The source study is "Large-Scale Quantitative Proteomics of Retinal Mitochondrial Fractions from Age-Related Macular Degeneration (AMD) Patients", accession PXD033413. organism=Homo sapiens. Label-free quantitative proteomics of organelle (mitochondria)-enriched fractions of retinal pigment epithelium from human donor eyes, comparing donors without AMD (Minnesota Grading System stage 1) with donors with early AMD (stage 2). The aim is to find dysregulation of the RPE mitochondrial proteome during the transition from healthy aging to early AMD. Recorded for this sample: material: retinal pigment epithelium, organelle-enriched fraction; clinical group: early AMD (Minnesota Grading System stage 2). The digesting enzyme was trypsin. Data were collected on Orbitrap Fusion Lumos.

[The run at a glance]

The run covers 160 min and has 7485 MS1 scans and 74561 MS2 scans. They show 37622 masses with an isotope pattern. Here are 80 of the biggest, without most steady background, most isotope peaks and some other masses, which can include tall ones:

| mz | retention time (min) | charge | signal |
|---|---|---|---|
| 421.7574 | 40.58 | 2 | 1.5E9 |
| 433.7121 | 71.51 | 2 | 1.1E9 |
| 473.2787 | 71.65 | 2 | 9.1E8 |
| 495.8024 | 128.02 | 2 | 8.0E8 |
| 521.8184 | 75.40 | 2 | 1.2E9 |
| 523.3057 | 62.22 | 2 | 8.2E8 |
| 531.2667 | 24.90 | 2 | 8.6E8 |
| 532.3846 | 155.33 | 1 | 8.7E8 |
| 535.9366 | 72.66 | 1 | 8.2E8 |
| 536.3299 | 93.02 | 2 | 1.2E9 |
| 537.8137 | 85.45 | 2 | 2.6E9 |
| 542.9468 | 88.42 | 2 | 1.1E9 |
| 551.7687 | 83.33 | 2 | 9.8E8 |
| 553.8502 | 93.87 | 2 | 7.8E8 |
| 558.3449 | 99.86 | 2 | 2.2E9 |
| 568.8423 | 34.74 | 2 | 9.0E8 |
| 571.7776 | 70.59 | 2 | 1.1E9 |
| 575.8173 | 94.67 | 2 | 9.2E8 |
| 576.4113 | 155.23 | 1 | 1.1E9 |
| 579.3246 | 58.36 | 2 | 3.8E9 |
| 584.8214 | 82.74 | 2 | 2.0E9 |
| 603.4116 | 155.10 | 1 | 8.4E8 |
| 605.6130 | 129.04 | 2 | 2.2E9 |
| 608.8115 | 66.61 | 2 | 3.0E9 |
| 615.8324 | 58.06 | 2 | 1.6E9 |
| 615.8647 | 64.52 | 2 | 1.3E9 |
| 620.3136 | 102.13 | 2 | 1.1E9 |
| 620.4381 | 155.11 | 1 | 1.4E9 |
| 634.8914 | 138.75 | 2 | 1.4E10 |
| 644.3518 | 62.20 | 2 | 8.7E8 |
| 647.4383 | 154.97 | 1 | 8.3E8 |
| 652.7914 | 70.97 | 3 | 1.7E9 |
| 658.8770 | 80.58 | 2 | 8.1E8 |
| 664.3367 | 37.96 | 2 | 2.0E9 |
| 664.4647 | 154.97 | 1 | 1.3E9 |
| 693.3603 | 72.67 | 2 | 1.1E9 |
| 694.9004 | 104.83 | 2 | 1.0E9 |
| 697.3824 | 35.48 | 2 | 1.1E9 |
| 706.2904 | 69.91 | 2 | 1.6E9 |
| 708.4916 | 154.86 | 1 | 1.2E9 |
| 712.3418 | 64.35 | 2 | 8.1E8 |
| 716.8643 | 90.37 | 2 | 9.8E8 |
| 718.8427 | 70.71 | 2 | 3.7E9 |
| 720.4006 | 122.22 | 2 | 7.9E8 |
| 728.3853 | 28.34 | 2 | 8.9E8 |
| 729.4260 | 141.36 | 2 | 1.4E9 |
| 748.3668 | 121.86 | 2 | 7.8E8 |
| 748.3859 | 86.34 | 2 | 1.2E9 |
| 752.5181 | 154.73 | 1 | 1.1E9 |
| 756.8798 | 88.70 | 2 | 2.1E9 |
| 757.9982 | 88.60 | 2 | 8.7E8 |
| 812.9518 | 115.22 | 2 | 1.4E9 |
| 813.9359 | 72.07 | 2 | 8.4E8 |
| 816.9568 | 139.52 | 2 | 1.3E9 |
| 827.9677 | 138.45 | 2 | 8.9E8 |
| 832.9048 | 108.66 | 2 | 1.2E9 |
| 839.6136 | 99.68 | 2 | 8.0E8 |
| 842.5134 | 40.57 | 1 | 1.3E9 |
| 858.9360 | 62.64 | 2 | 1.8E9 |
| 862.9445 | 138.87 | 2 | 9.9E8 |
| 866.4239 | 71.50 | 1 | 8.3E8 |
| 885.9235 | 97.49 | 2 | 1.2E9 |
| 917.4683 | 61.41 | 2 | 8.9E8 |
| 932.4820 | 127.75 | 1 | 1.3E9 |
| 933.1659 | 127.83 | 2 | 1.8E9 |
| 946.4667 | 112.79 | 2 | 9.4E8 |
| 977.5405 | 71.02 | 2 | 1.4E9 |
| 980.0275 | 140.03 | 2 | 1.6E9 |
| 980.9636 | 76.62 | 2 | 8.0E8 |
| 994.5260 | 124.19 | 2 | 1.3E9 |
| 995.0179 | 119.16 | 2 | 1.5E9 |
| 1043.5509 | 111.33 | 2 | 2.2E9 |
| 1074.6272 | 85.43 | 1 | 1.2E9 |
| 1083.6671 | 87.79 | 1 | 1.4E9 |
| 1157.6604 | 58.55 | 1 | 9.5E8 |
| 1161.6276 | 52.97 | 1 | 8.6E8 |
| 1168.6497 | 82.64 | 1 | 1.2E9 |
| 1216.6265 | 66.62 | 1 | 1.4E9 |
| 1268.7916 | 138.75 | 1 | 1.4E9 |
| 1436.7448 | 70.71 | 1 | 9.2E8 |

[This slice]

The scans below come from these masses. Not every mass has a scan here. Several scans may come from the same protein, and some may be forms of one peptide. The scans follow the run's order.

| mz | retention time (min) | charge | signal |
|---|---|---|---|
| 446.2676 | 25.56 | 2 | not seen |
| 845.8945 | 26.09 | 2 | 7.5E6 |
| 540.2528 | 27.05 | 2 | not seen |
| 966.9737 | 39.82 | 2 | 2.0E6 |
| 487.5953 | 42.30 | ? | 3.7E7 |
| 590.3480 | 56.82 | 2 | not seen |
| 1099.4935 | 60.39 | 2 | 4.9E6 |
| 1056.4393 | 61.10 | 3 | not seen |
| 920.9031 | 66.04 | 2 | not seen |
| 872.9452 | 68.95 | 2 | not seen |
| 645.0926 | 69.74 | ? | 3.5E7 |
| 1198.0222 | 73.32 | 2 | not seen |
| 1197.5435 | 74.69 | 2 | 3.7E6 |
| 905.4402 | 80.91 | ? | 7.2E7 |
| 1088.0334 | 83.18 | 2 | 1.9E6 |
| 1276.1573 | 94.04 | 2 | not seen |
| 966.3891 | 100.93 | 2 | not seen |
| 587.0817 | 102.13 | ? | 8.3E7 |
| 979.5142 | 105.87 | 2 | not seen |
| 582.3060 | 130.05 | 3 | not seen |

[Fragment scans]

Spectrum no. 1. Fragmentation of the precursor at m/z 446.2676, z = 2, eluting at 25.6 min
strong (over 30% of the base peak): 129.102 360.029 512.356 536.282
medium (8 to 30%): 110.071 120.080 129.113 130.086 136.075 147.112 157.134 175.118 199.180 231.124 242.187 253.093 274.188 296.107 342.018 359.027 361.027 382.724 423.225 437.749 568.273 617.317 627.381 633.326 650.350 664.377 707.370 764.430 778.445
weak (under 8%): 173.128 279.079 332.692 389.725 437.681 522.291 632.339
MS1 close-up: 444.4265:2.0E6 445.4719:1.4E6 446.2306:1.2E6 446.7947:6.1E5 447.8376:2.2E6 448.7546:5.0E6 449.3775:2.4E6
Likeliest peptide: IKQVFEK
P(correct): 99%
Source protein: Transmembrane and coiled-coil domains protein 2 (TMCC2, O75069) (or a close relative)
Ions assigned: 147.112 (y1) | 423.225 (y3) | 522.291 (y4) | 650.350 (y5) | 778.445 (y6) | 389.725 (y6++) | 242.187 (b2) | 129.102 (y1-H2O) | 130.086 (y1-NH3) | 632.339 (y5-H2O) | 633.326 (y5-NH3) | 120.080 (imm(F))

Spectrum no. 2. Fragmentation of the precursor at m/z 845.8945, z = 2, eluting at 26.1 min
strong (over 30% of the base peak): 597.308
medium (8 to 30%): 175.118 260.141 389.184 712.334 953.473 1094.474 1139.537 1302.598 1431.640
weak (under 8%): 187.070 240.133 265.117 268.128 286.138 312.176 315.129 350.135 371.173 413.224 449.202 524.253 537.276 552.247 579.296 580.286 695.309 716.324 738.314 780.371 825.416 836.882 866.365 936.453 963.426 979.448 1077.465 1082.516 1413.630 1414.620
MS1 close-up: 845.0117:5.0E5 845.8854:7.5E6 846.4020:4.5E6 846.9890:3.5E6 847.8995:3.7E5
Likeliest peptide: MKEYGEQIDPSTHR
P(correct): 99%
Source protein: Protein canopy homolog 2 (CNPY2, Q9Y2B0)
Ions assigned: 175.118 (y1) | 312.176 (y2) | 413.224 (y3) | 597.308 (y5) | 712.334 (y6) | 825.416 (y7) | 953.473 (y8) | 1082.516 (y9) | 1139.537 (y10) | 1302.598 (y11) | 1431.640 (y12) | 716.324 (y12++) | 780.371 (y13++) | 260.141 (b2) | 389.184 (b3) | 552.247 (b4) | 738.314 (b6) | 866.365 (b7) | 979.448 (b8) | 1094.474 (b9) | 579.296 (y5-H2O) | 580.286 (y5-NH3) | 695.309 (y6-NH3) | 936.453 (y8-NH3) | 1413.630 (y12-H2O) | 1414.620 (y12-NH3) | 371.173 (b3-H2O) | 524.253 (a4) | 836.882 (prec-H2O++) | 187.070 (int GE) | 268.128 (int PST-H2O) | 286.138 (int PST) | 315.129 (int GEQ) | 350.135 (int EYG)

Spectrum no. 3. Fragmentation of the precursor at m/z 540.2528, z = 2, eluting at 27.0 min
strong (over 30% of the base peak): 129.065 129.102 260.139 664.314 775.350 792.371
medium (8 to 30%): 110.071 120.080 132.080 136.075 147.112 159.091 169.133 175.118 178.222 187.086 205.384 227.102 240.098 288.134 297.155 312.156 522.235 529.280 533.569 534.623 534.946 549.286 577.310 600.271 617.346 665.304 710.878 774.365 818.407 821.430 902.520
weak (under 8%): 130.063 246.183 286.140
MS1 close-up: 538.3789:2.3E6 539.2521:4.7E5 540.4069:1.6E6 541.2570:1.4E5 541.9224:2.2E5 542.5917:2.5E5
Likeliest peptide: TWQDSDTVK
P(correct): 99%
Source protein: Torsin-1A-interacting protein 2 (TOR1AIP2, Q8NFQ8)
Ions assigned: 147.112 (y1) | 246.183 (y2) | 549.286 (y5) | 664.314 (y6) | 792.371 (y7) | 288.134 (b2) | 129.102 (y1-H2O) | 774.365 (y7-H2O) | 775.350 (y7-NH3) | 260.139 (a2) | 159.091 (imm(W))

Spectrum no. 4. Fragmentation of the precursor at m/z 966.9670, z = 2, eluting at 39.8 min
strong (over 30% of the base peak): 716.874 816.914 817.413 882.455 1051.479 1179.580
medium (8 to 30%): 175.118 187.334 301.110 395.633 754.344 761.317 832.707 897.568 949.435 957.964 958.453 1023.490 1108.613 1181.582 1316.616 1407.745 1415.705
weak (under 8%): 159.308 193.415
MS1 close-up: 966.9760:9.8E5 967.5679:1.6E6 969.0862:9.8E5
Likeliest peptide: AGGDAEPRPAEPPAWAGGAR
P(correct): 90%
Source protein: Serine/threonine-protein phosphatase PGAM5, mitochondrial (PGAM5, Q96HS1)
Ions assigned: 175.118 (y1) | 882.455 (y9) | 1179.580 (y12) | 716.874 (y14++) | 816.914 (y16++) | 301.110 (b4) | 754.344 (b8) | 1051.479 (b11) | 1316.616 (b14) | 1415.705 (y14-NH3) | 957.964 (prec-H2O++) | 958.453 (prec-NH3++) | 817.413 (y16++ iso1)

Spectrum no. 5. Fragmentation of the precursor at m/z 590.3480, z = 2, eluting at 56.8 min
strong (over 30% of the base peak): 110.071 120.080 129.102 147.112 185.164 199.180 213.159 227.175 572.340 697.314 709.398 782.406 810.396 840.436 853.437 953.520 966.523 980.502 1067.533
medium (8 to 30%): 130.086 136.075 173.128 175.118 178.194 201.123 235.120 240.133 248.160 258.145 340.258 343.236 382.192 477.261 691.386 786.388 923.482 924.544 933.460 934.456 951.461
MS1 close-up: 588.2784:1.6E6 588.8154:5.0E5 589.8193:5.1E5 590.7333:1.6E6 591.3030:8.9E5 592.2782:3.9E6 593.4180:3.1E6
Likeliest peptide: LLLMHPNLTK
P(correct): 99%
Source protein: Transmembrane protein 214 (TMEM214, Q6NUQ4)
Ions assigned: 147.112 (y1) | 248.160 (y2) | 572.340 (y5) | 709.398 (y6) | 840.436 (y7) | 953.520 (y8) | 477.261 (y8++) | 227.175 (b2) | 340.258 (b3) | 129.102 (y1-H2O) | 130.086 (y1-NH3) | 343.236 (y3-H2O) | 691.386 (y6-H2O) | 199.180 (a2) | 235.120 (int HP) | 382.192 (int LMH) | 110.071 (imm(H))

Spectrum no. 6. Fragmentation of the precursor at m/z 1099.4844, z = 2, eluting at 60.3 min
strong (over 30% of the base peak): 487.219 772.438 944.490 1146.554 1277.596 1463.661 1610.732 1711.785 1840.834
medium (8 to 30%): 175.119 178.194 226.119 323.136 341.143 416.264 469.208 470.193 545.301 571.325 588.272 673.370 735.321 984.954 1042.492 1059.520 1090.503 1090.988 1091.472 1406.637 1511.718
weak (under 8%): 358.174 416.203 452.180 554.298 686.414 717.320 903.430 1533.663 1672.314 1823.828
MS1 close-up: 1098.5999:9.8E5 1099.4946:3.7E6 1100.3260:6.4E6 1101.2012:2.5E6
Likeliest peptide: DNKETFGEMSDGDVQEQLR
P(correct): 99%
Source protein: Matrix-remodeling-associated protein 7 (MXRA7, P84157)
Ions assigned: 175.119 (y1) | 416.264 (y3) | 673.370 (y5) | 772.438 (y6) | 944.490 (y8) | 1059.520 (y9) | 1146.554 (y10) | 1277.596 (y11) | 1406.637 (y12) | 1463.661 (y13) | 1610.732 (y14) | 1711.785 (y15) | 1840.834 (y16) | 984.954 (y17++) | 358.174 (b3) | 487.219 (b4) | 588.272 (b5) | 1042.492 (y9-NH3) | 341.143 (b3-NH3) | 469.208 (b4-H2O) | 470.193 (b4-NH3) | 717.320 (b6-H2O) | 1090.503 (prec-H2O++) | 1090.988 (prec-NH3++)

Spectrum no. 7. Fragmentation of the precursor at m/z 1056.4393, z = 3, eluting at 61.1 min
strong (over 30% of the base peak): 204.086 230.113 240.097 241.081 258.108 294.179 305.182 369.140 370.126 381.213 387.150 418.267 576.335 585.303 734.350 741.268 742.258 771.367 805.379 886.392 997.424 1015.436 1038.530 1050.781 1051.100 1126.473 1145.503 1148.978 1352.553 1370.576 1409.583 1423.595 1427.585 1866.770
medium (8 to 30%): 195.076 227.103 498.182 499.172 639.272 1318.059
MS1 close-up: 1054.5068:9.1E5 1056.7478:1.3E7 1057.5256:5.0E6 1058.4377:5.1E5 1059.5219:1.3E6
Likeliest peptide: unknown

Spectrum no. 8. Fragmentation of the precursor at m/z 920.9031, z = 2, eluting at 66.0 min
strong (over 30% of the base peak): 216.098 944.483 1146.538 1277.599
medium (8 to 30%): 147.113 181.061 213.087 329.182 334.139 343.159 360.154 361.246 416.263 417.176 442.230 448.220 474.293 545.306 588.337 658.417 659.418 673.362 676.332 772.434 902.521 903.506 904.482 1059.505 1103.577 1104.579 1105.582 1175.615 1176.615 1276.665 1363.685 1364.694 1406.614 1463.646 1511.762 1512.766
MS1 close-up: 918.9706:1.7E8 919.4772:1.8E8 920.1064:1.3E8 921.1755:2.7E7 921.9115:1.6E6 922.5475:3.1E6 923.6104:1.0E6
Relative to scan 6, the neutral mass is about 357.16 Da lighter. Shared peaks include that scan's y3, y5, y6, y8, y9, y10, y12 and y13.
Likeliest peptide: ETFGEMSDGDVQEQLR
P(correct): 99%
Source protein: Matrix-remodeling-associated protein 7 (MXRA7, P84157)
Ions assigned: 416.263 (y3) | 545.306 (y4) | 673.362 (y5) | 772.434 (y6) | 944.483 (y8) | 1059.505 (y9) | 1146.538 (y10) | 1406.614 (y12) | 1463.646 (y13) | 213.087 (b2-H2O) | 360.154 (b3-H2O) | 417.176 (b4-H2O) | 334.139 (int FGE) | 343.159 (int DVQ)

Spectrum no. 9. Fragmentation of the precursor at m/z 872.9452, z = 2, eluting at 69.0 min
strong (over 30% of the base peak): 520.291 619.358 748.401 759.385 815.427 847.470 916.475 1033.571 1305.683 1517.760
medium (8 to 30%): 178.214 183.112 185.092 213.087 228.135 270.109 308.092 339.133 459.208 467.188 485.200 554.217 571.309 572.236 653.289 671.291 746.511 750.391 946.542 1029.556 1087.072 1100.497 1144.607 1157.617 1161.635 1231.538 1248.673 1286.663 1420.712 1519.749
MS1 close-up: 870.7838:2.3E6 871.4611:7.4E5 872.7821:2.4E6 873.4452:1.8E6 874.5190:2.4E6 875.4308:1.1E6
Likeliest peptide: INPDGSQSVVEVPYAR[Methyl]
P(correct): 85%
Source protein: Protein canopy homolog 2 (CNPY2, Q9Y2B0)
Ions assigned: 520.291 (y4) | 619.358 (y5) | 748.401 (y6) | 847.470 (y7) | 946.542 (y8) | 1033.571 (y9) | 1161.635 (y10) | 1248.673 (y11) | 1305.683 (y12) | 1420.712 (y13) | 1517.760 (y14) | 759.385 (y14++) | 228.135 (b2) | 1144.607 (y10-NH3) | 185.092 (int PD-CO) | 213.087 (int PD) | 270.109 (int PDG) | 485.200 (int PDGSQ) | 572.236 (int PDGSQS)

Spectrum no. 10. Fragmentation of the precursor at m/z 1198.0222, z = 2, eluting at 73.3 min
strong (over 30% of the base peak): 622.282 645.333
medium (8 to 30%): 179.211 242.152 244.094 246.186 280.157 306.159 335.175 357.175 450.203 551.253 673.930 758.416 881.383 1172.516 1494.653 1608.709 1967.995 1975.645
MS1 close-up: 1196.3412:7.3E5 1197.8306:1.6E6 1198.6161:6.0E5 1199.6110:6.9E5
Likeliest peptide: IQDLDTTDTGYYQC[Carbamidomethyl]VATN[Deamidated]GMK
P(correct): 90%
Source protein: Tyrosine-protein kinase transmembrane receptor ROR2 (ROR2, Q01974)
Ions assigned: 335.175 (y3) | 450.203 (y4) | 551.253 (y5) | 622.282 (y6) | 881.383 (y8) | 1172.516 (y10) | 242.152 (b2) | 357.175 (b3)

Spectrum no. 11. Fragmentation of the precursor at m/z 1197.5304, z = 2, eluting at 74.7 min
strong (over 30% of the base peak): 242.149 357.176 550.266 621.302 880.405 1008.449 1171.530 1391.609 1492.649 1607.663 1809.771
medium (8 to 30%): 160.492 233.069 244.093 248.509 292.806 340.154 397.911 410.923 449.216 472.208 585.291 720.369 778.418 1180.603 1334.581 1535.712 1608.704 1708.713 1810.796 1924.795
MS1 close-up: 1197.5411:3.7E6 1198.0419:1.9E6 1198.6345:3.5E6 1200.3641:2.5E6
Against scan 10, the neutral mass is about 0.98 Da lighter. The peaks in common include scan 10's b2 and b3. Moved by the same mass: that scan's y4 to 449.216, y5 to 550.266, y6 to 621.302, y8 to 880.405, y10 to 1171.530.
Likeliest peptide: IQDLDTTDTGYYQC[Carbamidomethyl]VATNGMK
P(correct): 99%
Source protein: Tyrosine-protein kinase transmembrane receptor ROR2 (ROR2, Q01974)
Ions assigned: 449.216 (y4) | 550.266 (y5) | 621.302 (y6) | 720.369 (y7) | 880.405 (y8) | 1008.449 (y9) | 1171.530 (y10) | 1334.581 (y11) | 1391.609 (y12) | 1492.649 (y13) | 1607.663 (y14) | 1708.713 (y15) | 1809.771 (y16) | 1924.795 (y17) | 242.149 (b2) | 357.176 (b3) | 585.291 (b5) | 340.154 (b3-NH3) | 244.093 (int QD)

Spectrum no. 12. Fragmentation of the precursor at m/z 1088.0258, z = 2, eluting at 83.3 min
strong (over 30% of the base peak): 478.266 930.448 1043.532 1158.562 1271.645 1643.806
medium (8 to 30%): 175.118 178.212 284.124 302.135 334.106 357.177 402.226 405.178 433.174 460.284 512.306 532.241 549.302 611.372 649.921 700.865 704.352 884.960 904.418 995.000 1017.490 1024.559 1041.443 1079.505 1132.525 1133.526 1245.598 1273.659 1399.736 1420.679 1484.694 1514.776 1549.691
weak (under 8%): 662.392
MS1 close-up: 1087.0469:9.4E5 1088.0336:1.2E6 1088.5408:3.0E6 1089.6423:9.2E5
Likeliest peptide: VSDMVEDKLDLPEEDITAR
P(correct): 99%
Source protein: Neurobeachin-like protein 1 (NBEAL1, Q6ZS30)
Ions assigned: 175.118 (y1) | 460.284 (y4) | 704.352 (y6) | 930.448 (y8) | 1043.532 (y9) | 1158.562 (y10) | 1271.645 (y11) | 1399.736 (y12) | 1514.776 (y13) | 1643.806 (y14) | 302.135 (b3) | 433.174 (b4) | 532.241 (b5) | 1017.490 (b9) | 1132.525 (b10) | 1245.598 (b11) | 284.124 (b3-H2O) | 405.178 (a4) | 1079.505 (prec-NH3++) | 334.106 (int SDM) | 1133.526 (b10 iso1)

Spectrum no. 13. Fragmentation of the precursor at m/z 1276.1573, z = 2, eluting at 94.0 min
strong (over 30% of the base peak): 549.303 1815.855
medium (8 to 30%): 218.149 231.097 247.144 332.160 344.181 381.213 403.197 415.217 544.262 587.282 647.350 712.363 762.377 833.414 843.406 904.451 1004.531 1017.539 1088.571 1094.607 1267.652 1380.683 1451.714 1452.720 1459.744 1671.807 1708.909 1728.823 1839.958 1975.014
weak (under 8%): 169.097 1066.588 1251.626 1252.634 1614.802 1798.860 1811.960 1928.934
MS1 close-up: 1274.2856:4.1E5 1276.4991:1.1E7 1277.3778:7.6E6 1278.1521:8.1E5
Likeliest peptide: TELAEPIAIRPTSETVMYPAYAK
P(correct): 90%
Source protein: Bifunctional glutamate/proline--tRNA ligase (EPRS1, P07814)
Ions assigned: 218.149 (y2) | 381.213 (y3) | 549.303 (y5) | 712.363 (y6) | 843.406 (y7) | 1004.531 (y18++) | 231.097 (b2) | 344.181 (b3) | 415.217 (b4) | 544.262 (b5) | 1708.909 (b16) | 1839.958 (b17) | 1811.960 (a17) | 1267.652 (prec-NH3++) | 169.097 (int PA) | 332.160 (int TVM) | 403.197 (int PAYA)
Probably co-isolated: VFTSSTISGGYAEYALAADHTVYK (2+), giving 247.144 (b2) | 647.350 (y5) | 762.377 (y6) | 833.414 (y7) | 904.451 (y8) | 1017.539 (y9) | 1088.571 (y10) | 1251.626 (y11) | 1380.683 (y12) | 1451.714 (y13) | 1671.807 (y15) | 1728.823 (y16) | 1815.855 (y17) | 1928.934 (y18)

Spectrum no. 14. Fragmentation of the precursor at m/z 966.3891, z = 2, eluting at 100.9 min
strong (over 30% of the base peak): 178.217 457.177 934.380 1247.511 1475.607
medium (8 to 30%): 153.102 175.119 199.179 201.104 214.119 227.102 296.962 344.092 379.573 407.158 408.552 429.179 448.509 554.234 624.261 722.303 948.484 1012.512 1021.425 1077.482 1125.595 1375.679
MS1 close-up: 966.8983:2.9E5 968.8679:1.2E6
Likeliest peptide: C[Pyro-carbamidomethyl]EALPMPESPDAANC[Carbamidomethyl]MR
P(correct): 70%
Source protein: Tyrosine-protein kinase transmembrane receptor ROR2 (ROR2, Q01974), if the peptide is right
Ions assigned: 175.119 (y1) | 722.303 (y6) | 934.380 (y8) | 1021.425 (y9) | 1247.511 (y11) | 624.261 (y11++) | 1475.607 (y13) | 344.092 (b3) | 457.177 (b4) | 554.234 (b5) | 429.179 (a4) | 227.102 (int PE)

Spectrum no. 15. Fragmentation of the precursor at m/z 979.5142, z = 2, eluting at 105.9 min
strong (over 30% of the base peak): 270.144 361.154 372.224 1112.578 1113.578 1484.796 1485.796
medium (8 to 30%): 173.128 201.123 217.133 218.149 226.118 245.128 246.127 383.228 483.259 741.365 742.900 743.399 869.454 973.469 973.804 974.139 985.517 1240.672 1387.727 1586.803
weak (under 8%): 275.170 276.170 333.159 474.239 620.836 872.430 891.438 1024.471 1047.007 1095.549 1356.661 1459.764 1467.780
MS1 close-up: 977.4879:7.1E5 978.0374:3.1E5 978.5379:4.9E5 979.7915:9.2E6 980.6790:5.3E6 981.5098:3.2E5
Likeliest peptide: SLC[Carbamidomethyl]IPFKPLC[Carbamidomethyl]ELQPGAK
P(correct): 99%
Source protein: Bifunctional glutamate/proline--tRNA ligase (EPRS1, P07814)
Ions assigned: 218.149 (y2) | 275.170 (y3) | 372.224 (y4) | 1112.578 (y10) | 1240.672 (y11) | 620.836 (y11++) | 1387.727 (y12) | 1484.796 (y13) | 742.900 (y13++) | 201.123 (b2) | 361.154 (b3) | 474.239 (b4) | 1586.803 (b13) | 483.259 (y5-NH3) | 1095.549 (y10-NH3) | 173.128 (a2) | 333.159 (a3) | 217.133 (int PF-CO) | 226.118 (int QP) | 245.128 (int PF) | 276.170 (int FK) | 743.399 (y13++ iso1) | 1113.578 (y10 iso1) | 1485.796 (y13 iso1)

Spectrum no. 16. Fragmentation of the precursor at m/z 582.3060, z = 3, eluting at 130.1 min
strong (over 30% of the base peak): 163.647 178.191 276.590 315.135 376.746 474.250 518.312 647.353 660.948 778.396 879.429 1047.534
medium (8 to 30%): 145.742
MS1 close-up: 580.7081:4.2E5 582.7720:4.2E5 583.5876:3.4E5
Likeliest peptide: NALQAISPATMEVLMR
P(correct): 90%
Source protein: Neurobeachin-like protein 1 (NBEAL1, Q6ZS30)
Ions assigned: 518.312 (y4) | 647.353 (y5) | 778.396 (y6) | 1047.534 (y9)

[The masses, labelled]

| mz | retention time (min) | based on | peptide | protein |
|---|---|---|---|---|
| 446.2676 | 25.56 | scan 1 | IKQVFEK | TMCC2 (or a close relative) |
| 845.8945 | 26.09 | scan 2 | MKEYGEQIDPSTHR | CNPY2 |
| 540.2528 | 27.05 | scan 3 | TWQDSDTVK | TOR1AIP2 |
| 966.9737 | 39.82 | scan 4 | AGGDAEPRPAEPPAWAGGAR | PGAM5 |
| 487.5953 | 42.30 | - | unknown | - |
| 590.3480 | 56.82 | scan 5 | LLLMHPNLTK | TMEM214 |
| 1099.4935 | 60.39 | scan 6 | DNKETFGEMSDGDVQEQLR | MXRA7 |
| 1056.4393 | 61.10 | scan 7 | unknown | - |
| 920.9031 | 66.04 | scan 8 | ETFGEMSDGDVQEQLR | MXRA7 |
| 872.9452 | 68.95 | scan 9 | INPDGSQSVVEVPYAR[Methyl] | CNPY2 |
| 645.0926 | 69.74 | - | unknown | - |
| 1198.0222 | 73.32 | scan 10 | IQDLDTTDTGYYQC[Carbamidomethyl]VATN[Deamidated]GMK | ROR2 |
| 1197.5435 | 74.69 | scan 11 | IQDLDTTDTGYYQC[Carbamidomethyl]VATNGMK | ROR2 |
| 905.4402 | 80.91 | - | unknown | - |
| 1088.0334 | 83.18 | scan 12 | VSDMVEDKLDLPEEDITAR | NBEAL1 |
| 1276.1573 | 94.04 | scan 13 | TELAEPIAIRPTSETVMYPAYAK | EPRS1 |
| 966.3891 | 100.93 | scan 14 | C[Pyro-carbamidomethyl]EALPMPESPDAANC[Carbamidomethyl]MR (uncertain) | ROR2, if the peptide is right |
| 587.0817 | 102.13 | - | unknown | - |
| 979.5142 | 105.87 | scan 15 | SLC[Carbamidomethyl]IPFKPLC[Carbamidomethyl]ELQPGAK | EPRS1 |
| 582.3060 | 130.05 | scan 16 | NALQAISPATMEVLMR | NBEAL1 |

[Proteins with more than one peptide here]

- Scans 2 and 9: 2 peptides of Protein canopy homolog 2 (CNPY2, Q9Y2B0). These scans cover residues 58-73 and 89-102 of its 182 residues.
- Scans 6 and 8: 2 peptides of Matrix-remodeling-associated protein 7 (MXRA7, P84157). These scans cover residues 182-200 of its 204 residues.
- Scans 12 and 16: 2 peptides of Neurobeachin-like protein 1 (NBEAL1, Q6ZS30). These scans cover residues 230-245 and 1855-1873 of its 2694 residues.
- Scans 13 and 15: 2 peptides of Bifunctional glutamate/proline--tRNA ligase (EPRS1, P07814). These scans cover residues 1110-1132 and 1478-1494 of its 1512 residues.